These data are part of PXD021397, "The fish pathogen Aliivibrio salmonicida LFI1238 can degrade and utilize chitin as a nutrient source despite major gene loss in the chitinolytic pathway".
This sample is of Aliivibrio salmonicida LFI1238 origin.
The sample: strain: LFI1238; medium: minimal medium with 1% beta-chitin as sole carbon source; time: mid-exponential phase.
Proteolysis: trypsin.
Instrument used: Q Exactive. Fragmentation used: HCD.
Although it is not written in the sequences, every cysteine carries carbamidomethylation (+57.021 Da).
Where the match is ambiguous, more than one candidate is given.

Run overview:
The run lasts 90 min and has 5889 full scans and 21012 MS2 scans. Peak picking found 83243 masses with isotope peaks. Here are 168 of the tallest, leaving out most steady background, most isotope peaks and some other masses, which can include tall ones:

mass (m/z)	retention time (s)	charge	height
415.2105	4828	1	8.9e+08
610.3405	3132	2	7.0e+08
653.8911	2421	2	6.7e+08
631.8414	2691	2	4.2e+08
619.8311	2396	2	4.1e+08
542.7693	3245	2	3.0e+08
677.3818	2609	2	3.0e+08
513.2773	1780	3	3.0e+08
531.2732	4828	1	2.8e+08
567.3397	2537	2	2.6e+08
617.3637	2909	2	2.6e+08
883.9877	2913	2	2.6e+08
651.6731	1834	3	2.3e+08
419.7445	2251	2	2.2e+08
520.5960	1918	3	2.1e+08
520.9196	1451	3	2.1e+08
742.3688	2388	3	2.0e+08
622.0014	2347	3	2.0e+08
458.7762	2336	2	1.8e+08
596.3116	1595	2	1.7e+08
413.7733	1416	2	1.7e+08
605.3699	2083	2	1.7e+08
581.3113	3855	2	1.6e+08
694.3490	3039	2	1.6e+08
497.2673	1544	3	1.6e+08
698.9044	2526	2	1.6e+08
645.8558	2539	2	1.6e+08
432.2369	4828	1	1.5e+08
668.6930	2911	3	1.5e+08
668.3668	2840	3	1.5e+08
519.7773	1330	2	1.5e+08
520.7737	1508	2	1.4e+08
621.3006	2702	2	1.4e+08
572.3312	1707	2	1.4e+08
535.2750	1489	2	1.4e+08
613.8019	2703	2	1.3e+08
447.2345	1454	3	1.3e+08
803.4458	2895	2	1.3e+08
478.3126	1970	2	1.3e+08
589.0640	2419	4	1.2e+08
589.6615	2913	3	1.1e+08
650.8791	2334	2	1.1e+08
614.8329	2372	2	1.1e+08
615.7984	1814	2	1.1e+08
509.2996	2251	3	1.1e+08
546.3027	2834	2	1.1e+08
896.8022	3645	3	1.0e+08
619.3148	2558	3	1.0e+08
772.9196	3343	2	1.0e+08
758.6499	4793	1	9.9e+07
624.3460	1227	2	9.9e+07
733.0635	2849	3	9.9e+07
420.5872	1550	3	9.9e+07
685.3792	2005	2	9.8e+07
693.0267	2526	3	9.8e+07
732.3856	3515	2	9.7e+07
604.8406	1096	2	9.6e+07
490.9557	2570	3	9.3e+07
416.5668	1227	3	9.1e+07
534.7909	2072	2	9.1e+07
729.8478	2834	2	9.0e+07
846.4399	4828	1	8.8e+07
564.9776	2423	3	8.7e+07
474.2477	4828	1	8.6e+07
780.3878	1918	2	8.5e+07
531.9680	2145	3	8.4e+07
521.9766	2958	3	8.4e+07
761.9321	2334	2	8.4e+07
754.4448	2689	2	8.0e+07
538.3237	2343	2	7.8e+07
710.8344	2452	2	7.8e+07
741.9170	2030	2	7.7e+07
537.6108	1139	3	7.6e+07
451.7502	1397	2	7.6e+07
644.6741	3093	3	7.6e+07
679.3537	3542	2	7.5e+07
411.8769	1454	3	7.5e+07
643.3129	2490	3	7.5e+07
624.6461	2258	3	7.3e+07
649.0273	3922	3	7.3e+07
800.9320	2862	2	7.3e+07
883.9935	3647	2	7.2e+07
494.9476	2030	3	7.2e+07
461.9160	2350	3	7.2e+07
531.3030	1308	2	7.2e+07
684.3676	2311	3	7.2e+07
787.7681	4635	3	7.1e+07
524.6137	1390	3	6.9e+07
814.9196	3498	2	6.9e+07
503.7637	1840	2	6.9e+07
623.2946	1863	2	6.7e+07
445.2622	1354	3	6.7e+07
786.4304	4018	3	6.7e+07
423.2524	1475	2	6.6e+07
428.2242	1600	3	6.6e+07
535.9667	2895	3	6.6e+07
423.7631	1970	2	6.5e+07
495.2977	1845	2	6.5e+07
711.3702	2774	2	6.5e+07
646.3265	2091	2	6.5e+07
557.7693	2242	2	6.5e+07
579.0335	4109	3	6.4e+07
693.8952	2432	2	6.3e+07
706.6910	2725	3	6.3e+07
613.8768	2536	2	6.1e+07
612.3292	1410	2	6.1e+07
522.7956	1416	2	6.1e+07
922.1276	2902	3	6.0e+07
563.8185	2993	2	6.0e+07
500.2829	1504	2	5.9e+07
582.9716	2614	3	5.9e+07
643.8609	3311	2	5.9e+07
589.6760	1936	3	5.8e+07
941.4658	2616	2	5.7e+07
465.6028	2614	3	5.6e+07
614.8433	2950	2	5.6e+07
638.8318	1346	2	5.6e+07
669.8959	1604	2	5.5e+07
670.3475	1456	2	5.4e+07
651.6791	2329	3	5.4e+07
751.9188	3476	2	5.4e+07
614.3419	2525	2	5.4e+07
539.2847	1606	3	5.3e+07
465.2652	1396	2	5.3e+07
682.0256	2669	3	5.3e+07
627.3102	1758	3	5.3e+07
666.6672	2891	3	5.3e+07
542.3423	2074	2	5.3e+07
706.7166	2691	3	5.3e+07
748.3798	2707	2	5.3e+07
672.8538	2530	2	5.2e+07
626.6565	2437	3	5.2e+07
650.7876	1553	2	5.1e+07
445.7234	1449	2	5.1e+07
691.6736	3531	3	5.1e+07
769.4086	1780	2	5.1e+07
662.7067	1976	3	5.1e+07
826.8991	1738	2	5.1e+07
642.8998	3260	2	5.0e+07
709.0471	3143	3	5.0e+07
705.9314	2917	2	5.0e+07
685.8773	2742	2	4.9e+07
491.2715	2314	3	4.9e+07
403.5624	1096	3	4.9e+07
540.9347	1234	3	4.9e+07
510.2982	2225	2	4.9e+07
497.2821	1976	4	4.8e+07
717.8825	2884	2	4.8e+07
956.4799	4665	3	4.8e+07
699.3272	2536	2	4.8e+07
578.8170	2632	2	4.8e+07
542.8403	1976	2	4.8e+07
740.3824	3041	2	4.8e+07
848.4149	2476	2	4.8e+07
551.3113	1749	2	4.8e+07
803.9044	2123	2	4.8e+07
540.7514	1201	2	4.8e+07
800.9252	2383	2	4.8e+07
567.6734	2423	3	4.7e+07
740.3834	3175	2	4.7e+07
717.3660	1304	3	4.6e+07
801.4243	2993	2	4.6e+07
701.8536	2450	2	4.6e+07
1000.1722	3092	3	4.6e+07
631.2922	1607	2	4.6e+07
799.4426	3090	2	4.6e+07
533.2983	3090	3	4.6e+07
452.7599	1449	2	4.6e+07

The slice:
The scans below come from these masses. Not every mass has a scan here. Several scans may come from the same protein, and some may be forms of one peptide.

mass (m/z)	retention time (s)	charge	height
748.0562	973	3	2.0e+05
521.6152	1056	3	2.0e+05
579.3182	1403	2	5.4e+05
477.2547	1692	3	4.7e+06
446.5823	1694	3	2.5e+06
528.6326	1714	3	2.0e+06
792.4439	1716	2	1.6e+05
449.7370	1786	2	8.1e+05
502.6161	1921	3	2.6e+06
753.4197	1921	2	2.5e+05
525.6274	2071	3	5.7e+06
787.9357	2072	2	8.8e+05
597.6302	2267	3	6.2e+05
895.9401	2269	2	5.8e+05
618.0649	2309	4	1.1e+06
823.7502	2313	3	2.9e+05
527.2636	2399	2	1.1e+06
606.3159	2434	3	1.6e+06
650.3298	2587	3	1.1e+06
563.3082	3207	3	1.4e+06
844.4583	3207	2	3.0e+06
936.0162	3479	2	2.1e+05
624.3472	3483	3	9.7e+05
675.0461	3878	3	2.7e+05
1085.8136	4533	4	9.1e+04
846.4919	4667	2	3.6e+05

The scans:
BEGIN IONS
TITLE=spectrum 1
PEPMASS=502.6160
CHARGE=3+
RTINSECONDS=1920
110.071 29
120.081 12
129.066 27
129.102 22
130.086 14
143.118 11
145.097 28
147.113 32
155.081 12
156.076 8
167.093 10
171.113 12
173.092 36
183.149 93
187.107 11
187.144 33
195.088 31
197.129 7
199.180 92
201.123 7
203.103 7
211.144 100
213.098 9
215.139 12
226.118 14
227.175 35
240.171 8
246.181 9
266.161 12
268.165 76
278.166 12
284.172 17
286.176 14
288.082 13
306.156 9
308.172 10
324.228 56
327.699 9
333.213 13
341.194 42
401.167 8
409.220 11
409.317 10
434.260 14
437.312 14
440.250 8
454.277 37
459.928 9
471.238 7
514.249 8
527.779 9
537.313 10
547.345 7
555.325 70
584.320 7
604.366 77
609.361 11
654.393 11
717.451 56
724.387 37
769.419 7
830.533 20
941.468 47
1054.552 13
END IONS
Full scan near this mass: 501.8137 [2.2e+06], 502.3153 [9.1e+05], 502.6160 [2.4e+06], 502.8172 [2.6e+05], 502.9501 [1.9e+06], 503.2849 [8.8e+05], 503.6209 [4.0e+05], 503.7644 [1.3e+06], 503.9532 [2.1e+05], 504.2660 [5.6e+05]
Annotation: y1 +K at 147.113, y2 +H at 284.172, y3 +G at 341.194, y4 +I at 454.277, y5 +T at 555.325, y5 2+ at 278.166, y6 +V at 654.393, y6 2+ at 327.699, y7 +D at 769.419, y9 +GD at 941.468, y9 2+ at 471.238, y10 +I at 1054.552, y10 2+ at 527.779, y11 2+ +L at 584.320, y13 3+ +PL at 459.928, b2 +GA at 129.066, b3 +P at 226.118, y1-H2O at 129.102, y1-NH3 at 130.086, y2-H2O at 266.161, y5-H2O at 537.313, internal GDD at 288.082, internal IGH at 308.172, internal PLL at 324.228, internal IGDD at 401.167, internal TIGH at 409.220, internal PLLI at 437.312, internal PLLIGD at 609.361, imm(H) at 110.071
Peptide call: GAPLLIGDDVTIGHK (0.99)
Probable second peptide in the scan: ATILGLTSVK, charge 2, m/z 501.81; its peaks: b2 at 173.092, y2 at 246.181, b3 at 286.176, y3 at 333.213, y4 at 434.260, y5 at 547.345, y6 at 604.366, y7 at 717.451, y8 at 830.533

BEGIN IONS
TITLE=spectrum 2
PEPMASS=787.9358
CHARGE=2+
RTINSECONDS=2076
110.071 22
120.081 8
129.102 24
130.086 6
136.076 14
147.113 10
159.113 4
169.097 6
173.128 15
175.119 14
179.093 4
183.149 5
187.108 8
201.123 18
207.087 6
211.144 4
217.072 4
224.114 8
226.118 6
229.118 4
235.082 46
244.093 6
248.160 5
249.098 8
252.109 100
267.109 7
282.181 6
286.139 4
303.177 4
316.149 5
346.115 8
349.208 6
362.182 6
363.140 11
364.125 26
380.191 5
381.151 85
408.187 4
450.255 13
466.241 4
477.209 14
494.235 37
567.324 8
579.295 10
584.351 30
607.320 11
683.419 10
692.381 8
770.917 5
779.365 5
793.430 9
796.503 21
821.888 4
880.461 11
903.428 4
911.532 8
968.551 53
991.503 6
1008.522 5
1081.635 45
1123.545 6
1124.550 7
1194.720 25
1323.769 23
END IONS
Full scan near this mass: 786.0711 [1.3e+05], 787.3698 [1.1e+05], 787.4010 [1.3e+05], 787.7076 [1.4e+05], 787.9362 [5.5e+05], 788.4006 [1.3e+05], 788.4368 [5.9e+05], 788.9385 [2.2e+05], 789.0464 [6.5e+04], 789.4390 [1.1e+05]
Annotation: y1 +R at 175.119, y2 +Q at 303.177, y5 +PLA at 584.351, y6 +V at 683.419, y7 +I at 796.503, y8 +D at 911.532, y9 +G at 968.551, y10 +I at 1081.635, y11 +I at 1194.720, y12 +E at 1323.769, b2 +NH at 252.109, b3 +E at 381.151, b4 +I at 494.235, b5 +I at 607.320, b7 +GD at 779.365, y5-NH3 at 567.324, b2-NH3 at 235.082, b3-H2O at 363.140, b3-NH3 at 364.125, b4-NH3 at 477.209, a2 at 224.114, a4 at 466.241, internal PL-CO at 183.149, internal DI-CO at 201.123, internal PL at 211.144, internal DI at 229.118, internal HE-H2O at 249.098, internal HE at 267.109, internal PLA at 282.181, internal IGD at 286.139, internal HEI-H2O at 362.182, internal HEI at 380.191, imm(H) at 110.071
Peptide call: NHEIIGDIVPLAQR (0.99)

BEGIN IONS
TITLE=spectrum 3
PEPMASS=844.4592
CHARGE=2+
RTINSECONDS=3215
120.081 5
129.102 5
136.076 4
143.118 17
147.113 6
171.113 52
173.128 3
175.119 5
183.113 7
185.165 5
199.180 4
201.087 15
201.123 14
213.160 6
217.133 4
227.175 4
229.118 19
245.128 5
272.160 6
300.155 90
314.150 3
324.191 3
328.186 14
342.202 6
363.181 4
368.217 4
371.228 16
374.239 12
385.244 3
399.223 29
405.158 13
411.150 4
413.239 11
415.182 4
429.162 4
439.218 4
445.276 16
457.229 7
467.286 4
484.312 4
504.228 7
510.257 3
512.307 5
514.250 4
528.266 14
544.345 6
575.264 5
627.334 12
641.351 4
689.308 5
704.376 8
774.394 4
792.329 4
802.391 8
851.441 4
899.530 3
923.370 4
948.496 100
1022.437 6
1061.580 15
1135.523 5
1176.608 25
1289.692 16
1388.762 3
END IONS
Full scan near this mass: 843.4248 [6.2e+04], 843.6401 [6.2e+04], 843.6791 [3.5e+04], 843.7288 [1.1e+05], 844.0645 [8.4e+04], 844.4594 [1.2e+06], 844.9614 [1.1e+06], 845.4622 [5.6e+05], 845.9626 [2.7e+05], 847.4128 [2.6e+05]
Annotation: y1 +K at 147.113, y4 +GGI at 374.239, y5 +A at 445.276, y6 +V at 544.345, y7 +C at 704.376, y8 +F at 851.441, y9 +P at 948.496, y10 +I at 1061.580, y11 +D at 1176.608, y12 +I at 1289.692, y13 +V at 1388.762, b2 +VA at 171.113, b3 +E at 300.155, b4 +V at 399.223, b5 +I at 512.307, b6 +D at 627.334, y1-H2O at 129.102, a2 at 143.118, a3 at 272.160, a4 at 371.228, a5 at 484.312, internal VI-CO at 185.165, internal AE at 201.087, internal EV-CO at 201.123, internal VI at 213.160, internal PF-CO at 217.133, internal EV at 229.118, internal PF at 245.128, internal EVI-H2O at 324.191, internal VID at 328.186, internal EVI at 342.202, internal PFC at 405.158, internal AEVI at 413.239, internal EVID at 457.229, internal PFCV at 504.228, internal PFCVA at 575.264, imm(F) at 120.081
Peptide call: VAEVIDIPFCVAGGIK (0.99)

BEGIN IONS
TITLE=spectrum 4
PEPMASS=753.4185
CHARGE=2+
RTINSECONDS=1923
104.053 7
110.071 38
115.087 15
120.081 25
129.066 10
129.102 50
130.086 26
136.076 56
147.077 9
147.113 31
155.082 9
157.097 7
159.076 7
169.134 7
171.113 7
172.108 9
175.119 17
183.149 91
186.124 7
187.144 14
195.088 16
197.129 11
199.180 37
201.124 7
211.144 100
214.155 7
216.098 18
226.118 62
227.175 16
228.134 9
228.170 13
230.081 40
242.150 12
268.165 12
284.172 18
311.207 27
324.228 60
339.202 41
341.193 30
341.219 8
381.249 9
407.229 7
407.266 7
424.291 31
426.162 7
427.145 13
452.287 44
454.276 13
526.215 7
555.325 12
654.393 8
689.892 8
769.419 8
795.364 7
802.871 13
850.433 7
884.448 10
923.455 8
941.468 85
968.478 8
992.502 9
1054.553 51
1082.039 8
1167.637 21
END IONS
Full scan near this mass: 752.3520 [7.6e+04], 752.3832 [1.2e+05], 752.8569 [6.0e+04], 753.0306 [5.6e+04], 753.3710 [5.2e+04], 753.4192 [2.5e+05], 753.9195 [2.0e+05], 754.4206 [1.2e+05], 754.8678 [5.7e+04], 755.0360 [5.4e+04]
The same neutral mass as scan 1, at another charge and at about the same time. Recurring here: scan 1's y2, y3, y4, y5, y6, y7, y9 and y10.
Annotation: y1 +K at 147.113, y2 +H at 284.172, y3 +G at 341.193, y4 +I at 454.276, y5 +T at 555.325, y6 +V at 654.393, y7 +D at 769.419, y8 +D at 884.448, y9 +G at 941.468, y10 +I at 1054.553, y11 +L at 1167.637, b2 +GA at 129.066, b3 +P at 226.118, b4 +L at 339.202, b5 +L at 452.287, y1-H2O at 129.102, y1-NH3 at 130.086, y9-H2O at 923.455, a4 at 311.207, a5 at 424.291, internal PLL at 324.228, imm(H) at 110.071
Peptide call: GAPLLIGDDVTIGHK (0.99)

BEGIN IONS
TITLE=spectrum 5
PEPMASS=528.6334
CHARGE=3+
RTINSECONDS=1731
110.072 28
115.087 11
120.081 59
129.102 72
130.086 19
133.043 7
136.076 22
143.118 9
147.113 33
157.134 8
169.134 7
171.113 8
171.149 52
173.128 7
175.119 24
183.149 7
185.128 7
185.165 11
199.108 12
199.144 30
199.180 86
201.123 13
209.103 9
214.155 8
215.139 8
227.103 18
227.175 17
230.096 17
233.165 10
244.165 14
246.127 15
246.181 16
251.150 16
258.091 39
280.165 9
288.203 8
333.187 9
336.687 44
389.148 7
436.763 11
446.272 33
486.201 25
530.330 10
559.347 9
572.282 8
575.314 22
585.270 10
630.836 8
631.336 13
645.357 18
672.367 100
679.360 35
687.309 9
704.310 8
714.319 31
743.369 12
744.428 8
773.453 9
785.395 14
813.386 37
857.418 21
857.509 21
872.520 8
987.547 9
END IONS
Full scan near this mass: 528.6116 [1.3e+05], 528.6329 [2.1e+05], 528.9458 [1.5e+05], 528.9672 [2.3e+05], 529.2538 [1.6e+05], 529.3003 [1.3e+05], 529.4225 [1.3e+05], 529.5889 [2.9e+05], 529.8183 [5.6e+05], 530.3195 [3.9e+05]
Annotation: y1 +K at 147.113, y2 +V at 246.181, y3 2+ +V at 173.128, y5 +GQ at 530.330, y6 +D at 645.357, y7 +K at 773.453, y8 +V at 872.520, y8 2+ at 436.763, y9 +D at 987.547, y11 2+ +CL at 630.836, y12 2+ +P at 679.360, b2 +II at 227.175, y1-H2O at 129.102, y1-NH3 at 130.086, a2 at 199.180, internal CLD at 389.148, internal PCLD at 486.201, internal PCLDV at 585.270, imm(C(cam)) at 133.043
Peptide call: IIPCLDVKDGQVVK (0.99)

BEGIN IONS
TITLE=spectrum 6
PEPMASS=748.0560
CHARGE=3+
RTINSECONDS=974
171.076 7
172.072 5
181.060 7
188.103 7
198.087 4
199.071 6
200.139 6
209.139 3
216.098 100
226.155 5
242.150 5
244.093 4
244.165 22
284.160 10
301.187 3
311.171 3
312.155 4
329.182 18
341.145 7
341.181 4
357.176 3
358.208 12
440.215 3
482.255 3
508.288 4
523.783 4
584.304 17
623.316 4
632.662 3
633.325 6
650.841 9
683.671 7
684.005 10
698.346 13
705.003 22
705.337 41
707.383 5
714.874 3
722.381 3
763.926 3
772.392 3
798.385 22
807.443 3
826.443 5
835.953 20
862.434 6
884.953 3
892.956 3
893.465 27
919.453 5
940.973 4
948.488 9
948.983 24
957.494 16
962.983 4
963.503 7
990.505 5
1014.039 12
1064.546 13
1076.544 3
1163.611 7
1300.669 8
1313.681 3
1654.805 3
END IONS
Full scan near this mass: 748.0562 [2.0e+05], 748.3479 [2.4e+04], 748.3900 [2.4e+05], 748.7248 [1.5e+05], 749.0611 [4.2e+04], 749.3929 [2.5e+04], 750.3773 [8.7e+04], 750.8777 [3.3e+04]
Annotation: y2 +PK at 244.165, y3 +N at 358.208, y5 +PE at 584.304, y6 +N at 698.346, y7 +K at 826.443, y8 +H at 963.503, y8 2+ at 482.255, y9 +T at 1064.546, y10 +V at 1163.611, y11 +H at 1300.669, y11 2+ at 650.841, y12 2+ +L at 707.383, y13 2+ +I at 763.926, y14 2+ +S at 807.443, y15 2+ +G at 835.953, y16 2+ +D at 893.465, y17 2+ +Q at 957.494, y18 2+ +I at 1014.039, b2 +TN at 216.098, b3 +I at 329.182, y2-H2O at 226.155, y3-NH3 at 341.181, y16-NH3 2+ at 884.953, y17-H2O 2+ at 948.488, y17-NH3 2+ at 948.983, b2-H2O at 198.087, b2-NH3 at 199.071, b3-H2O at 311.171, b3-NH3 at 312.155, b4-NH3 at 440.215, a2 at 188.103, a3 at 301.187, internal IQ at 242.150, internal QD at 244.093, internal NPE at 341.145, internal IQD at 357.176
Peptide call: TNIQDGSILHVTHKNPENPK (0.99)

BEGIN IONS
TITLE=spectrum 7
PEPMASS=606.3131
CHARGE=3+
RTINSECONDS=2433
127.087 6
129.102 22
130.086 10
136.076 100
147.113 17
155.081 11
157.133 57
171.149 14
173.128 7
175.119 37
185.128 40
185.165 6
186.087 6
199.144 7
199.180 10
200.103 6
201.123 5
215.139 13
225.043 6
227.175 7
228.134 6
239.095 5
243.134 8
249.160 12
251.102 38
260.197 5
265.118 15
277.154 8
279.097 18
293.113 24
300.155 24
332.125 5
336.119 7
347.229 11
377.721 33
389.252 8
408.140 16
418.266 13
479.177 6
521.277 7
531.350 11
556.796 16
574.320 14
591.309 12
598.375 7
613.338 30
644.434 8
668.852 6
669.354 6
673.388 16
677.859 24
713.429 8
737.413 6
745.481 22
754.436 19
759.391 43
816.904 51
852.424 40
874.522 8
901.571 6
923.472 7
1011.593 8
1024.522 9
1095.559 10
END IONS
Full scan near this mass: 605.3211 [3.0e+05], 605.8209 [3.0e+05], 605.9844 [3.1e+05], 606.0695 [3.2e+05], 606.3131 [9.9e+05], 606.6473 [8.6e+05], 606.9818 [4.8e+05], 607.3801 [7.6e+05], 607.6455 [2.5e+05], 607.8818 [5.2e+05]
Annotation: y1 +R at 175.119, y5 at 754.436, y5 2+ at 377.721, y8 2+ +TAD at 521.277, y9 2+ +A at 556.796, y10 2+ +L at 613.338, y11 2+ +E at 677.859, y12 2+ +Y at 759.391, y13 2+ +D at 816.904, y14 2+ +A at 852.424, b2 +LA at 185.128, b3 +D at 300.155, y5-NH3 at 737.413, y7-NH3 at 923.472, y8-NH3 at 1024.522, y9-NH3 at 1095.559, y11-H2O 2+ at 668.852, a2 at 157.133, internal EL-CO at 215.139, internal EL at 243.134, internal YL-CO at 249.160, internal DY-CO at 251.102, internal YE-CO at 265.118, internal YL at 277.154, internal DY at 279.097, internal YE at 293.113, internal DYE at 408.140, internal ADYE at 479.177, imm(Y) at 136.076, y11-H2O 2+ M+1 at 669.354
Peptide call: LADYELATADFYLRR (0.99)
Probable second peptide in the scan: GDYETLIASIK, charge 2, m/z 605.32; its peaks: y1 at 147.113, y2 at 260.197, b3 at 336.119, y3 at 347.229, y4 at 418.266, y5 at 531.350, y6 at 644.434, y7 at 745.481, y8 at 874.522

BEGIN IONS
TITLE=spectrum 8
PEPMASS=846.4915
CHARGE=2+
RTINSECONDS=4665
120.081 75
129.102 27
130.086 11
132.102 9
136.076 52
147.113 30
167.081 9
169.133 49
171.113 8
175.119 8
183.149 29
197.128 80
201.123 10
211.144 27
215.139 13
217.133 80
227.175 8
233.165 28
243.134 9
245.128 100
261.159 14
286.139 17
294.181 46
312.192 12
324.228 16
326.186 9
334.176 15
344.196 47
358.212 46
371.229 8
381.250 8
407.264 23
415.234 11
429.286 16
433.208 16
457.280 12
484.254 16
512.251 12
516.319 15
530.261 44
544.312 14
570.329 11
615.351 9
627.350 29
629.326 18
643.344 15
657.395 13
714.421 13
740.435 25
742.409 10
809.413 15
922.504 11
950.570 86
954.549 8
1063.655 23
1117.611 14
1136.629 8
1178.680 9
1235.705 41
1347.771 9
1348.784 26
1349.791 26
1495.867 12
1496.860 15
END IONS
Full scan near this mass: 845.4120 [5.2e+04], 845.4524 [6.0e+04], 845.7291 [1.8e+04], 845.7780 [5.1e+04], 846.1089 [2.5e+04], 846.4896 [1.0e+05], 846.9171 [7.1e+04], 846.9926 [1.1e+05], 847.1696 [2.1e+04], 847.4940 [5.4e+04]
Annotation: y1 +K at 147.113, y2 +F at 294.181, y3 +L at 407.264, y4 +Y at 570.329, y5 +G at 627.350, y6 +L at 740.435, y8 +PI at 950.570, y9 +I at 1063.655, y10 +D at 1178.680, y11 +G at 1235.705, y12 +L at 1348.784, y13 +F at 1495.867, b2 +VP at 197.128, b3 +F at 344.196, b4 +L at 457.280, b6 +GD at 629.326, b7 +I at 742.409, y1-H2O at 129.102, y1-NH3 at 130.086, b3-H2O at 326.186, a2 at 169.133, a4 at 429.286, a7 at 714.421, internal LG at 171.113, internal IP-CO at 183.149, internal IP at 211.144, internal PF-CO at 217.133, internal IL at 227.175, internal FL-CO at 233.165, internal PF at 245.128, internal FL at 261.159, internal LGD at 286.139, internal IPI at 324.228, internal LGY at 334.176, internal PFL at 358.212, internal PILG at 381.250, internal PFLG at 415.234, internal FLGD at 433.208, internal PFLGD at 530.261, internal PILGY at 544.312, internal PFLGDI at 643.344, internal PILGYL at 657.395, imm(F) at 120.081, imm(Y) at 136.076, y12 M+1 at 1349.791, y13 M+1 at 1496.860
Peptide call: VPFLGDIPILGYLFK (0.99)

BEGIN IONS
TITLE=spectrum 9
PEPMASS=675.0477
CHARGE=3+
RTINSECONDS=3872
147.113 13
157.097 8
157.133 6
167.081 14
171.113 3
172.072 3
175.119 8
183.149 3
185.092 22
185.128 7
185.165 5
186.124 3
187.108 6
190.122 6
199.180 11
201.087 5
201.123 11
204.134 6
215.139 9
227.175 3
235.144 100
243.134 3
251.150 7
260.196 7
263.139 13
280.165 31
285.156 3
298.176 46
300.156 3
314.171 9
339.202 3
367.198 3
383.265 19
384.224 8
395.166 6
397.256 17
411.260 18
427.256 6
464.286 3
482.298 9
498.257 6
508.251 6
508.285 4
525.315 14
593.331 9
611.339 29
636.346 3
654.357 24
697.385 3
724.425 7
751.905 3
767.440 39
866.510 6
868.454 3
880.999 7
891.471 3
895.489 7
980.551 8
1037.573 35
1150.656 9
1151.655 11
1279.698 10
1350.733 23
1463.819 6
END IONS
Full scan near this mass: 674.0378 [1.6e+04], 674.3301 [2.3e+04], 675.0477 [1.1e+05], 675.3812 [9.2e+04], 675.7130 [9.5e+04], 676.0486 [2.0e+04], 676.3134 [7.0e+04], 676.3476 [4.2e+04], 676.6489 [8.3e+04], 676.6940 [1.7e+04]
Annotation: y1 +K at 147.113, y2 +L at 260.196, y3 +H at 397.256, y4 +Q at 525.315, y5 +E at 654.357, y6 +I at 767.440, y6 2+ at 384.224, y7 +V at 866.510, y8 +N at 980.551, y9 +G at 1037.573, y10 +I at 1150.656, y11 +E at 1279.698, y12 +A at 1350.733, y13 +I at 1463.819, y16 2+ +PSL at 880.999, b2 +YV at 263.139, y4-NH3 at 508.285, y5-H2O at 636.346, a2 at 235.144, internal PS-CO at 157.097, internal IA-CO at 157.133, internal PS-H2O at 167.081, internal IG at 171.113, internal GN at 172.072, internal PS at 185.092, internal IA at 185.128, internal LI-CO at 199.180, internal AE at 201.087, internal SL at 201.123, internal EI-CO at 215.139, internal LI at 227.175, internal EI at 243.134, internal HL at 251.150, internal PSL-H2O at 280.165, internal IGN at 285.156, internal PSL at 298.176, internal EIG at 300.156, internal IAE at 314.171, internal EQH at 395.166, internal PSLI at 411.260, internal LIAE at 427.256, internal PSLIA at 482.298, internal IEQH at 508.251, internal PSLIAE at 611.339, y10 M+1 at 1151.655
Peptide call: YVPSLIAEIGNVIEQHLK (0.99)

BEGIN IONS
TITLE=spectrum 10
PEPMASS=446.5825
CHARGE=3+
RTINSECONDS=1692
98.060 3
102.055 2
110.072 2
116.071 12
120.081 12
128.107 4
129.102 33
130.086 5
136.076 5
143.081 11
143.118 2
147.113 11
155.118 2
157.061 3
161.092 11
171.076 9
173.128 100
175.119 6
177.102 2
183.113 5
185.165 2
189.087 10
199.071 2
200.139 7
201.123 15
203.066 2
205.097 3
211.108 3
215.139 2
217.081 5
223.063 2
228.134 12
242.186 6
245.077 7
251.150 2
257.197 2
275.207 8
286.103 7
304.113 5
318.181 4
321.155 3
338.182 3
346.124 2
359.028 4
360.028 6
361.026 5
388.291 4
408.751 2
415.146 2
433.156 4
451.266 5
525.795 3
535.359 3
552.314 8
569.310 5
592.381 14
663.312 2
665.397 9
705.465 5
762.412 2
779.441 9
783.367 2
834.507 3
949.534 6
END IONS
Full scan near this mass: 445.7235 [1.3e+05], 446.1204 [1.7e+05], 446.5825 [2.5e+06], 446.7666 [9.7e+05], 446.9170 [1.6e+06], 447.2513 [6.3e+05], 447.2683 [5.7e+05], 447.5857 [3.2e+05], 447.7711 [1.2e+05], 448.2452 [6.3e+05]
Annotation: y1 +K at 147.113, y2 +K at 275.207, y3 +L at 388.291, y4 +F at 535.359, y5 +G at 592.381, y6 +I at 705.465, y7 +E at 834.507, y8 +D at 949.534, y9 2+ +T at 525.795, y10 2+ +S at 569.310, b2 +SL at 201.123, y1-H2O at 129.102, y1-NH3 at 130.086, y2-H2O at 257.197, y7-H2O 2+ at 408.751, b2-H2O at 183.113, a2 at 173.128, internal ST-CO at 161.092, internal ST-H2O at 171.076, internal GF-CO at 177.102, internal ST at 189.087, internal TD-H2O at 199.071, internal GF at 205.097, internal TD at 217.081, internal LK at 242.186, internal DE at 245.077, internal STD-H2O at 286.103, internal STD at 304.113, internal IGF at 318.181, internal TDE at 346.124, internal STDE at 433.156, imm(E) at 102.055, imm(F) at 120.081
Peptide call: SLSTDEIGFLKK (0.99)
Probable second peptide in the scan: INLTIYR, charge 2, m/z 446.77; its peaks: y1 at 175.119, b2 at 228.134, y2 at 338.182, y3 at 451.266, y4 at 552.314, y5 at 665.397, y6 at 779.441

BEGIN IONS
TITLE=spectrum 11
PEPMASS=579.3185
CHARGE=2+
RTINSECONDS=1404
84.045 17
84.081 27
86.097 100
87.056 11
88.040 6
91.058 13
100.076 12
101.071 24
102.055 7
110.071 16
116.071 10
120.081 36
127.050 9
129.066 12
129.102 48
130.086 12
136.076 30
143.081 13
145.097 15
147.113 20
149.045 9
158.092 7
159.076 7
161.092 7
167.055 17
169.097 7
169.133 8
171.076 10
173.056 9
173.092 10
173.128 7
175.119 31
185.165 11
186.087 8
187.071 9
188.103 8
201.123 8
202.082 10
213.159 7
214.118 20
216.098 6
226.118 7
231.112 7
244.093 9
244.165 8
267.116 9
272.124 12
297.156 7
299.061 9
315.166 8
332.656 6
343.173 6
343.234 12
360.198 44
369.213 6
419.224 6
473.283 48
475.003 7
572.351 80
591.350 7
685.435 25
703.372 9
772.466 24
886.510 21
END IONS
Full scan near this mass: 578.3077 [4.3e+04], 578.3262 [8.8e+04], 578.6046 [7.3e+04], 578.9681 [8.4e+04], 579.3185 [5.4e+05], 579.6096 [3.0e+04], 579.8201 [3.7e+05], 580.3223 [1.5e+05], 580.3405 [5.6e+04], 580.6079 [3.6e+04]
Annotation: y1 +R at 175.119, y3 +GQ at 360.198, y4 +I at 473.283, y5 +V at 572.351, y6 +I at 685.435, y7 +S at 772.466, y8 +N at 886.510, b2 +GD at 173.056, b3 +V at 272.124, y1-NH3 at 158.092, y3-NH3 at 343.173, internal NSI-H2O at 297.156, internal NSI at 315.166, imm(Q-NH3) at 84.045, imm(L/I) at 86.097, imm(N) at 87.056, imm(D) at 88.040, imm(Q) at 101.071
Peptide call: GDVNSIVIGQR (0.99)

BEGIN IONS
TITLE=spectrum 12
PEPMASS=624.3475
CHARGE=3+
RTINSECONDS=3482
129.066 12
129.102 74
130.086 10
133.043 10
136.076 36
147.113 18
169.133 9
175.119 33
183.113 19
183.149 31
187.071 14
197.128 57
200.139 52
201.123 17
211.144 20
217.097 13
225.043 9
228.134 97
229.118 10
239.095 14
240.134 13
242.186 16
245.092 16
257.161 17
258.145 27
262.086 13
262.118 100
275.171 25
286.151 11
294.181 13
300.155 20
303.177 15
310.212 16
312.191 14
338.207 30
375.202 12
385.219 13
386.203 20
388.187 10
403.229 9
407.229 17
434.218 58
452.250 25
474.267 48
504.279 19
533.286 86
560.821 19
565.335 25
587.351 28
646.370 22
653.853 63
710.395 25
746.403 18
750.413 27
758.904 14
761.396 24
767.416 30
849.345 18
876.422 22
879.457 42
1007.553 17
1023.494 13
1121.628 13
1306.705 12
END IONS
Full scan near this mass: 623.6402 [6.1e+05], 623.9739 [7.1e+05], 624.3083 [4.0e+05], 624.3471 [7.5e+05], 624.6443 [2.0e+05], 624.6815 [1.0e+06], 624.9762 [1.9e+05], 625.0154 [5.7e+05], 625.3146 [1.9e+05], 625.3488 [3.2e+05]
Annotation: y1 +K at 147.113, y2 +Q at 275.171, y3 +Q at 403.229, y4 +A at 474.267, y5 +L at 587.351, y5 2+ at 294.181, y6 +Y at 750.413, y7 +E at 879.457, y8 +K at 1007.553, y8 2+ at 504.279, y9 2+ +L at 560.821, y11 +GE at 1306.705, y11 2+ at 653.853, y12 2+ +I at 710.395, y13 2+ +N at 767.416, b3 +(pyro)-QII at 338.207, b4 +N at 452.250, b5 +I at 565.335, b10 at 1121.628, y1-H2O at 129.102, y1-NH3 at 130.086, y2-H2O at 257.161, y2-NH3 at 258.145, y3-H2O at 385.219, y3-NH3 at 386.203, y13-NH3 2+ at 758.904, a2 at 197.128, a3 at 310.212, internal GE at 187.071, internal IN-CO at 200.139, internal IN at 228.134, internal LK at 242.186, internal IGE at 300.155, imm(Y) at 136.076
Peptide call: (pyro)-QIINIGELKEYLAQQK (0.99)
Probable second peptide in the scan: FNIPITCFDDIVMQR, charge 3, m/z 623.64; its peaks: y1 at 175.119, b2 at 262.118, y2 at 303.177, b3 at 375.202, y3 at 434.218, y4 at 533.286, y5 at 646.370, y6 at 761.396, y7 at 876.422, y8 at 1023.494

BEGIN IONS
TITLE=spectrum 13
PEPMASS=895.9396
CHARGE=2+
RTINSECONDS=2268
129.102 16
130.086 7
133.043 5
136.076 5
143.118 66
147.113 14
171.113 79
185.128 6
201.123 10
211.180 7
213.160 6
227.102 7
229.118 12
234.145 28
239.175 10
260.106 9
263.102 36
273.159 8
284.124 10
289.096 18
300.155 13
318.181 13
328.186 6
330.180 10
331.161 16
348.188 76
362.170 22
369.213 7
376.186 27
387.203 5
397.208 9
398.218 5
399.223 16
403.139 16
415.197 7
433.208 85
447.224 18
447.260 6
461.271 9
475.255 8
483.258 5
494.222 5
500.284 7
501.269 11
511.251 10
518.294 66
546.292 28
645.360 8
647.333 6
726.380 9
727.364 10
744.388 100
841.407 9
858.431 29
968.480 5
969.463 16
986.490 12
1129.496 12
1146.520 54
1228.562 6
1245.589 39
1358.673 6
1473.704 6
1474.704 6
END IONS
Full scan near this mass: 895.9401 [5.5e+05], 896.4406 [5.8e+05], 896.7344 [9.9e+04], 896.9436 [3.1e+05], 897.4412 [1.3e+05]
Annotation: y1 +K at 147.113, y2 +S at 234.145, y3 +N at 348.188, y4 +I at 461.271, y5 +G at 518.294, y6 +E at 647.333, y7 +P at 744.388, y8 +N at 858.431, y9 +Q at 986.490, y10 +C at 1146.520, y11 +V at 1245.589, y12 +I at 1358.673, y13 +D at 1473.704, b2 +AV at 171.113, b3 +F at 318.181, b4 +D at 433.208, b5 +I at 546.292, b6 +V at 645.360, y1-H2O at 129.102, y1-NH3 at 130.086, y3-H2O at 330.180, y3-NH3 at 331.161, y5-H2O at 500.284, y5-NH3 at 501.269, y7-H2O at 726.380, y7-NH3 at 727.364, y8-NH3 at 841.407, y9-H2O at 968.480, y9-NH3 at 969.463, y10-NH3 at 1129.496, y11-NH3 at 1228.562, b4-H2O at 415.197, a2 at 143.118, internal DI-CO at 201.123, internal IV at 213.160, internal PE at 227.102, internal DI at 229.118, internal VC at 260.106, internal FD at 263.102, internal PEG at 284.124, internal CQ at 289.096, internal EGI at 300.155, internal DIV at 328.186, internal VFD at 362.170, internal FDI at 376.186, internal PEGI at 397.208, internal CQN at 403.139, internal VFDI at 475.255, internal PEGIN at 511.251, imm(C(cam)) at 133.043, y13 M+1 at 1474.704
Peptide call: AVFDIVCQNPEGINSK (0.99)

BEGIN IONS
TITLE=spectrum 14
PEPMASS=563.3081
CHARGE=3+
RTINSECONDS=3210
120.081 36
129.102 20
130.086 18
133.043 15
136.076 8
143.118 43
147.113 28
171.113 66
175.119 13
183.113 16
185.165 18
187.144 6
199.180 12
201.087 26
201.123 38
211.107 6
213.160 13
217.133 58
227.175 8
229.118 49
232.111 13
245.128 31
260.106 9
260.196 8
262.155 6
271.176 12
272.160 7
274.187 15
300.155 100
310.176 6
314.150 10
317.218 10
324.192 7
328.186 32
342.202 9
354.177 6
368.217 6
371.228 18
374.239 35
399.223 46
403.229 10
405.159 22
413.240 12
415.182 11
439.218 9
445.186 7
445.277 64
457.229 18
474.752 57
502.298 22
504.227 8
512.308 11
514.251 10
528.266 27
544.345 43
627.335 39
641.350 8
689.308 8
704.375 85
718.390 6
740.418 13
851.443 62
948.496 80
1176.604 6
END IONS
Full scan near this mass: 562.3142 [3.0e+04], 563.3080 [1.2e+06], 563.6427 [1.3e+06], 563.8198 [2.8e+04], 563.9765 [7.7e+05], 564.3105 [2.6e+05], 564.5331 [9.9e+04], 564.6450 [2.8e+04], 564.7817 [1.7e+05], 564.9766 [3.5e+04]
The same neutral mass as scan 3, at another charge and at about the same time. Shared peaks include scan 3's y1, y4, y5, y6, y7, y8, y9 and y11.
Annotation: y1 +K at 147.113, y2 +I at 260.196, y3 +G at 317.218, y4 +G at 374.239, y5 +A at 445.277, y6 +V at 544.345, y7 +C at 704.375, y8 +F at 851.443, y9 +P at 948.496, y9 2+ at 474.752, y11 +DI at 1176.604, b2 +VA at 171.113, b3 +E at 300.155, b4 +V at 399.223, b5 +I at 512.308, b6 +D at 627.335, b7 +I at 740.418, y1-H2O at 129.102, y1-NH3 at 130.086, a2 at 143.118, a3 at 272.160, a4 at 371.228, internal VI-CO at 185.165, internal AE at 201.087, internal EV-CO at 201.123, internal EV-H2O at 211.107, internal VI at 213.160, internal PF-CO at 217.133, internal EV at 229.118, internal CV-CO at 232.111, internal PF at 245.128, internal CV at 260.106, internal EVI-H2O at 324.192, internal VID at 328.186, internal EVI at 342.202, internal PFC at 405.159, internal AEVI at 413.240, internal EVID at 457.229, internal PFCV at 504.227, imm(F) at 120.081, imm(C(cam)) at 133.043
Peptide call: VAEVIDIPFCVAGGIK (0.99)

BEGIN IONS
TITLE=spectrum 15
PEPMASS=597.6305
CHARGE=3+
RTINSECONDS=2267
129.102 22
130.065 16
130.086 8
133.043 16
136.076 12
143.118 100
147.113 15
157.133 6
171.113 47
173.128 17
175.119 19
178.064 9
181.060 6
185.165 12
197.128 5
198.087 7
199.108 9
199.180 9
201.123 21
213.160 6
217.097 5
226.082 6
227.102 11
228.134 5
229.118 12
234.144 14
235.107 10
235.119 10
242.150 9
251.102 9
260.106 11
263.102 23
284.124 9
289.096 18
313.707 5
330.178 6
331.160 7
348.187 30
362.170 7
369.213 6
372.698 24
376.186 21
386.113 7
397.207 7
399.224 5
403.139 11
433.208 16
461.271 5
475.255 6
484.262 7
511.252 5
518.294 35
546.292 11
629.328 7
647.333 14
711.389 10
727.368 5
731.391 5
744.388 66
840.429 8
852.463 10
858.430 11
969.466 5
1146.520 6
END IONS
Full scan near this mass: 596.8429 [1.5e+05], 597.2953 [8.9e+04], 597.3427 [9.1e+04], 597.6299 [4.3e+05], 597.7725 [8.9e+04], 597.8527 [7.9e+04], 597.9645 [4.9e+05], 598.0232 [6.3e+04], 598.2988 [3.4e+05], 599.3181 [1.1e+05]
Same neutral mass as scan 13, at another charge and at about the same time. Recurring here: scan 13's y2, y3, y4, y5, y6, y7, y8 and y10.
Annotation: y1 +K at 147.113, y2 +S at 234.144, y3 +N at 348.187, y4 +I at 461.271, y5 +G at 518.294, y6 +E at 647.333, y7 +P at 744.388, y7 2+ at 372.698, y8 +N at 858.430, y10 +CQ at 1146.520, b2 +AV at 171.113, b4 +FD at 433.208, b5 +I at 546.292, y1-H2O at 129.102, y1-NH3 at 130.086, y3-H2O at 330.178, y3-NH3 at 331.160, y6-H2O at 629.328, y7-NH3 at 727.368, y9-NH3 at 969.466, a2 at 143.118, internal IV-CO at 185.165, internal PE-CO at 199.108, internal DI-CO at 201.123, internal IV at 213.160, internal PE at 227.102, internal IN at 228.134, internal DI at 229.118, internal FD-CO at 235.107, internal VC at 260.106, internal FD at 263.102, internal PEG at 284.124, internal CQ at 289.096, internal VFD at 362.170, internal FDI at 376.186, internal PEGI at 397.207, internal CQN at 403.139, internal VFDI at 475.255, internal PEGIN at 511.252, imm(C(cam)) at 133.043
Peptide call: AVFDIVCQNPEGINSK (0.99)

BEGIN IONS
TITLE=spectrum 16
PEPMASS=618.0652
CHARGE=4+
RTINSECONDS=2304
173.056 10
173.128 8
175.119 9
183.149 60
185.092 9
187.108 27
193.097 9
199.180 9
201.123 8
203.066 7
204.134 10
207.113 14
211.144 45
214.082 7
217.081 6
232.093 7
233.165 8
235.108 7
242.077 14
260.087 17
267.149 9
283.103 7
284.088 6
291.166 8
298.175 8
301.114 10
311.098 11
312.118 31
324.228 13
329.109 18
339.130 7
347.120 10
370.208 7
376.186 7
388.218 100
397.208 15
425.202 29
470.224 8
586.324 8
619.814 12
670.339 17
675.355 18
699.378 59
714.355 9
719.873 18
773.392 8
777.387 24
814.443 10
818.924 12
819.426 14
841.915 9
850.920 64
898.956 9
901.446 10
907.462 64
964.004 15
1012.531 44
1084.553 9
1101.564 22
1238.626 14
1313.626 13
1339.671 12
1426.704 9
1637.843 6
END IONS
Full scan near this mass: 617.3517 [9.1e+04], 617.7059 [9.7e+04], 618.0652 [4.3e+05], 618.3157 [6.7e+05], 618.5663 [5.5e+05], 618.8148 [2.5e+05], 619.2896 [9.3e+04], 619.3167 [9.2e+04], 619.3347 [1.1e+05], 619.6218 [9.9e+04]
Annotation: y2 +GK at 204.134, y3 +S at 291.166, y4 +P at 388.218, y7 +NRD at 773.392, y8 +Q at 901.446, y10 +SL at 1101.564, y11 +H at 1238.626, y11 2+ at 619.814, y12 +T at 1339.671, y12 2+ at 670.339, y13 2+ +V at 719.873, y14 2+ +D at 777.387, y15 2+ +F at 850.920, y16 2+ +I at 907.462, y17 2+ +I at 964.004, y18 2+ +P at 1012.531, y18 3+ at 675.355, y20 2+ +GS at 1084.553, b2 +VS at 187.108, y4-H2O at 370.208, y15-H2O 2+ at 841.915, y16-NH3 2+ at 898.956, internal VT-CO at 173.128, internal PI-CO at 183.149, internal SP at 185.092, internal VT at 201.123, internal PI at 211.144, internal SPI at 298.175, internal PII at 324.228, internal IFD at 376.186, internal PIIFD at 586.324
Peptide call: VSNGSPIIFDVTHSLQNRDPSGK picked at isotope +1 (0.90)

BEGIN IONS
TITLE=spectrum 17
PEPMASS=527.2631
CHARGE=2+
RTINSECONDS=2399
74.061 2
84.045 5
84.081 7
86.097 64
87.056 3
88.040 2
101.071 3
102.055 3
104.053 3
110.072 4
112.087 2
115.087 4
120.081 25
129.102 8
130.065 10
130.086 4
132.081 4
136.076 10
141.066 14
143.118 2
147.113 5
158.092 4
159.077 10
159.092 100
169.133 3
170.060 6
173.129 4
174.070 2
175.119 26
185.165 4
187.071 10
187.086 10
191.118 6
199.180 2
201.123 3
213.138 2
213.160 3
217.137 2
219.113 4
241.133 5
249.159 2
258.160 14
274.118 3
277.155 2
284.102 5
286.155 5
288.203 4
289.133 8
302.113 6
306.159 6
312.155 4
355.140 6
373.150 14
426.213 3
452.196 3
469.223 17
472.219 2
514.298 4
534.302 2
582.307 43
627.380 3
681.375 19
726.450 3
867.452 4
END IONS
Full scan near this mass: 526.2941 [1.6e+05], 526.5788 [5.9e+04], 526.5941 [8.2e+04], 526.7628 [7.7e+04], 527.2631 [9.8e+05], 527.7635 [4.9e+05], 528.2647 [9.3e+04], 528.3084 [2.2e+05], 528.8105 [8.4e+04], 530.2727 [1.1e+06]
Annotation: y1 +R at 175.119, y2 +M at 306.159, y3 +Y at 469.223, y4 +L at 582.307, y5 +V at 681.375, y6 +W at 867.452, b2 +AD at 187.071, b3 +W at 373.150, b4 +V at 472.219, y1-NH3 at 158.092, y2-NH3 at 289.133, y3-NH3 at 452.196, b3-H2O at 355.140, a2 at 159.077, internal VL-CO at 185.165, internal VL at 213.160, internal LY-CO at 249.159, internal WV-CO at 258.160, internal DW-CO at 274.118, internal LY at 277.155, internal WV at 286.155, internal DW at 302.113, imm(L/I) at 86.097, imm(D) at 88.040, imm(M) at 104.053, imm(R-NH3) at 112.087, imm(Y) at 136.076, imm(W) at 159.092
Peptide call: ADWVLYMR (0.99)

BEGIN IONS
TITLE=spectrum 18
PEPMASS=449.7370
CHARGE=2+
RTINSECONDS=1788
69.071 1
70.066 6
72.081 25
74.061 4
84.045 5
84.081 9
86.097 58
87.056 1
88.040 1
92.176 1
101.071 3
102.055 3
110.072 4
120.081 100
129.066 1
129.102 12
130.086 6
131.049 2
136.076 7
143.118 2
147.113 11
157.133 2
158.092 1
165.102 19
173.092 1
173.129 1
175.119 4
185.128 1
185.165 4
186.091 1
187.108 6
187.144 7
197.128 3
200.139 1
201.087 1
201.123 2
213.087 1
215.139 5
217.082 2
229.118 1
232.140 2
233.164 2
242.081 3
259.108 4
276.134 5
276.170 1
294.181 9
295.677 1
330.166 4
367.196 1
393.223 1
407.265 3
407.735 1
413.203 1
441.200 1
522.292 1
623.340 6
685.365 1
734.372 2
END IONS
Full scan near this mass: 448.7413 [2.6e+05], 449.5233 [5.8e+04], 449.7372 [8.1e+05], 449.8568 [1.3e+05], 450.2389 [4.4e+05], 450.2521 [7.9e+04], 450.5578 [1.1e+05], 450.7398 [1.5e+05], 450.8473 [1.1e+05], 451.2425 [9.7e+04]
Annotation: y1 +K at 147.113, y2 +F at 294.181, y3 +L at 407.265, y4 +D at 522.292, y5 +T at 623.340, b2 +FQ at 276.134, y1-H2O at 129.102, y1-NH3 at 130.086, y2-H2O at 276.170, y6-NH3 at 734.372, y6-H2O 2+ at 367.196, b2-NH3 at 259.108, internal DL-CO at 201.123, internal TD at 217.082, internal DL at 229.118, internal TDL at 330.166, imm(T) at 74.061, imm(Q-NH3) at 84.045, imm(K-NH3) at 84.081, imm(L/I) at 86.097, imm(D) at 88.040, imm(Q) at 101.071, imm(F) at 120.081
Peptide call: FQTDLFK (0.99)

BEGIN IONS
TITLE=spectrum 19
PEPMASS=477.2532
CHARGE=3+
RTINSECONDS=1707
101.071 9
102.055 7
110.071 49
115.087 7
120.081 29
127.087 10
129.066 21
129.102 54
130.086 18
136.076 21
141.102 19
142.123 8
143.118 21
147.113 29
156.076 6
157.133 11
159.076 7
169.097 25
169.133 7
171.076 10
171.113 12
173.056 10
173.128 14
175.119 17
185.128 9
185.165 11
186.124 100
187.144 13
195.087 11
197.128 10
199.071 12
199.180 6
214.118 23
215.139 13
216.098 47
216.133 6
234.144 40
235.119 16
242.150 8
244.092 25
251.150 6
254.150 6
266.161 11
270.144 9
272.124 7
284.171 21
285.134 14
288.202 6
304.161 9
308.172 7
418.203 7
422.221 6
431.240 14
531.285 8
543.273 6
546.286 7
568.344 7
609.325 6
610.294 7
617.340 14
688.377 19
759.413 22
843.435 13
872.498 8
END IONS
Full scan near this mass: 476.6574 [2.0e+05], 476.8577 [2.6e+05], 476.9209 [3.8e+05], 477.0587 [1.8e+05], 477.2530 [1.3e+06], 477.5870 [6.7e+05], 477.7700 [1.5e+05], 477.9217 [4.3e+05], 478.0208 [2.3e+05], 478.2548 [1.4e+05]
Annotation: y1 +K at 147.113, y2 +H at 284.171, y3 +F at 431.240, y5 +SV at 617.340, y6 +A at 688.377, y7 +A at 759.413, y8 +L at 872.498, b2 +TN at 216.098, y1-H2O at 129.102, y1-NH3 at 130.086, y2-H2O at 266.161, b2-NH3 at 199.071, internal GAL at 242.150, internal DGA at 244.092, internal VDG at 272.124, imm(H) at 110.071, imm(F) at 120.081
Peptide call: TNVDGALAASVFHK (0.99)

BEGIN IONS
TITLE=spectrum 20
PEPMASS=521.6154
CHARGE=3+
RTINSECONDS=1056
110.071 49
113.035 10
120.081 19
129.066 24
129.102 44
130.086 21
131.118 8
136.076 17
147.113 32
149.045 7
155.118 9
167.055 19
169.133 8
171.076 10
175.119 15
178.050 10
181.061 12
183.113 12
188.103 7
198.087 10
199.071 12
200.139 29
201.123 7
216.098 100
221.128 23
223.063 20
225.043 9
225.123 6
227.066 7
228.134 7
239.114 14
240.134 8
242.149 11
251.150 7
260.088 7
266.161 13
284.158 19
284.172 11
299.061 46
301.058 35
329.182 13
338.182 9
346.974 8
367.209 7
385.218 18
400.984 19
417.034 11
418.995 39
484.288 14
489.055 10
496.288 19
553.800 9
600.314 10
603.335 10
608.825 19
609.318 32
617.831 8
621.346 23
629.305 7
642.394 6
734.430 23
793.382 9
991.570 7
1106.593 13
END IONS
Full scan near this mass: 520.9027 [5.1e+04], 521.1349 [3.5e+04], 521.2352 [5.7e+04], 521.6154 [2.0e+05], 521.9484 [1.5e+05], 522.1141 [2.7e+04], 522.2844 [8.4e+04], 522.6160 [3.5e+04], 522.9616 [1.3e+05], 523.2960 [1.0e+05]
Relative to scan 6, this peptide measures about 679.32 Da lighter. Shared peaks include scan 6's b2 and b3. Moved by the same mass, divided by the ion's charge: scan 6's y9 to 385.218 (y3 here), y10 to 484.288 (y4 here), y11 to 621.346 (y5 here), y15 2+ to 496.288 (y9 2+ here), y16 2+ to 553.800 (y10 2+ here).
Annotation: y1 +K at 147.113, y2 +H at 284.172, y3 +T at 385.218, y4 +V at 484.288, y5 +H at 621.346, y6 +L at 734.430, y9 +GSI at 991.570, y9 2+ at 496.288, y10 +D at 1106.593, y10 2+ at 553.800, y11 2+ +Q at 617.831, b2 +TN at 216.098, b3 +I at 329.182, y1-H2O at 129.102, y1-NH3 at 130.086, y2-H2O at 266.161, y3-H2O at 367.209, y5-H2O at 603.335, y11-H2O 2+ at 608.825, y11-NH3 2+ at 609.318, b2-H2O at 198.087, b2-NH3 at 199.071, a2 at 188.103, internal SI-H2O at 183.113, internal NI-CO at 200.139, internal SI at 201.123, internal NI at 228.134, internal TH at 239.114, internal IQ at 242.149, internal LH at 251.150, internal DGS at 260.088, internal HVT at 338.182, imm(H) at 110.071
Peptide call: TNIQDGSILHVTHK (0.99)

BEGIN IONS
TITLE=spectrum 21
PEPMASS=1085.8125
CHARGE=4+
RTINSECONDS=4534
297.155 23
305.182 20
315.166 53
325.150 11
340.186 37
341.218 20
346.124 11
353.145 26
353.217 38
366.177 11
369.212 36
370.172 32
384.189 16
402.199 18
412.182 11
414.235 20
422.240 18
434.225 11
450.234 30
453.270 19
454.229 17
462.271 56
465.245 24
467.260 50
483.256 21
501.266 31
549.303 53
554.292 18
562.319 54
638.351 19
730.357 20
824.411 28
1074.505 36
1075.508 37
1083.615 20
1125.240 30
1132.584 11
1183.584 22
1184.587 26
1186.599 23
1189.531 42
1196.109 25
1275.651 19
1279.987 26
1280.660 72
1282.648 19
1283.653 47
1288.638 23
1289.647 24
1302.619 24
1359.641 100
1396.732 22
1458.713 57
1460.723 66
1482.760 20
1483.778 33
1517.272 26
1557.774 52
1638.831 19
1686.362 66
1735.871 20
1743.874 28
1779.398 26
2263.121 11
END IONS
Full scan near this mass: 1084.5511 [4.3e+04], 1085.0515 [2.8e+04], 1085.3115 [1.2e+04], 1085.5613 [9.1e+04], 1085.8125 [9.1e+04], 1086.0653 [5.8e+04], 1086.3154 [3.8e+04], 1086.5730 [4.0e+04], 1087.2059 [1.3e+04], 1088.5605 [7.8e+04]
Annotation: y3 +TGK at 305.182, y4 +E at 434.225, y5 +K at 562.319, y7 +FD at 824.411, y9 +SY at 1074.505, y10 +D at 1189.531, y11 +I at 1302.619, y12 +G at 1359.641, y13 +V at 1458.713, y14 +V at 1557.774, y23 2+ at 1288.638, y30 2+ at 1686.362, y35 3+ at 1279.987, b4 at 414.235, b5 +S at 501.266, y21-H2O 2+ at 1186.599, b5-H2O at 483.256, b22-NH3 2+ at 1132.584, internal SIN-H2O at 297.155, internal SIN at 315.166, internal PEL at 340.186, internal PALA at 353.217, internal SPAL at 369.212, internal NSPA at 370.172, internal SINS at 402.199, internal ANPE at 412.182, internal PELI at 453.270, internal NPEL at 454.229, internal PALAN at 467.260, y9 M+1 at 1075.508
Peptide call: VSINSPALANPELITELADKFGVQCIVVGIDSYFDKETGK picked at isotope +2 (0.70); VSINSPALAN(deam)PELITELADKFGVQCIVVGIDSYFDKETGK picked at isotope +1 (0.20); anything else (0.10)
A deamidated peptide is hard to tell from a heavier isotope of the unmodified one.

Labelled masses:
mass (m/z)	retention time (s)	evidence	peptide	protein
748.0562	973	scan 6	TNIQDGSILHVTHKNPENPK	Transferase (B6EP31)
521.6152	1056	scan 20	TNIQDGSILHVTHK	Transferase (B6EP31)
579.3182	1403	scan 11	GDVNSIVIGQR	Transferase (B6EP31)
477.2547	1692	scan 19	TNVDGALAASVFHK	hisF
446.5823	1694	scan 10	SLSTDEIGFLKK	Transferase (B6EP31)
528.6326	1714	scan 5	IIPCLDVKDGQVVK	hisF
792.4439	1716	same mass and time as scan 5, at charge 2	IIPCLDVKDGQVVK	hisF
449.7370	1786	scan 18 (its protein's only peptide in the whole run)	FQTDLFK	Lipoprotein (B6ESD5) (rests on one peptide)
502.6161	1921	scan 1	GAPLLIGDDVTIGHK	Transferase (B6EP31)
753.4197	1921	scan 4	GAPLLIGDDVTIGHK	Transferase (B6EP31)
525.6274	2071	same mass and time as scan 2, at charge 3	NHEIIGDIVPLAQR	hisF
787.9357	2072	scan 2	NHEIIGDIVPLAQR	hisF
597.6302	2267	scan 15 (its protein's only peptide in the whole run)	AVFDIVCQNPEGINSK	Exported protein (B6EN55) (rests on one peptide)
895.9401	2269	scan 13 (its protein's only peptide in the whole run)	AVFDIVCQNPEGINSK	Exported protein (B6EN55) (rests on one peptide)
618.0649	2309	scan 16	VSNGSPIIFDVTHSLQNRDPSGK picked at isotope +1	kdsA
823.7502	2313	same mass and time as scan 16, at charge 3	VSNGSPIIFDVTHSLQNRDPSGK picked at isotope +1	kdsA
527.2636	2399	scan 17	ADWVLYMR	bamD
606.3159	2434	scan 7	LADYELATADFYLRR	bamD
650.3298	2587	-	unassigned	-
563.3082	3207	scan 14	VAEVIDIPFCVAGGIK	hisF
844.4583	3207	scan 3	VAEVIDIPFCVAGGIK	hisF
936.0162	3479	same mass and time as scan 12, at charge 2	(pyro)-QIINIGELKEYLAQQK	hisF
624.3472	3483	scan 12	(pyro)-QIINIGELKEYLAQQK	hisF
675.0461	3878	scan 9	YVPSLIAEIGNVIEQHLK	ribonucleoside-diphosphate reductase (B6EK06)
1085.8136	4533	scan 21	VSINSPALANPELITELADKFGVQCIVVGIDSYFDKETGK picked at isotope +2 (uncertain)	hisF
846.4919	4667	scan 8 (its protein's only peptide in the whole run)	VPFLGDIPILGYLFK	epsD (rests on one peptide)

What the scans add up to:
- Scans 1, 4, 6, 10, 11 and 20: 5 peptides of Transferase (VSAL_I0085, B6EP31). These scans cover residues 47-92 and 152-163 of its 181 residues.
- Scans 2, 3, 5, 12, 14, 19 and 21: 6 peptides of Imidazole glycerol phosphate synthase subunit HisF (hisF, B6EJ93). These scans cover residues 6-19, 25-38, 69-84, 100-139 and 223-252 of its 257 residues.
- Scans 7 and 17: 2 peptides of Outer membrane protein assembly factor BamD (bamD, B6EGD3). These scans cover residues 117-124 and 186-200 of its 255 residues.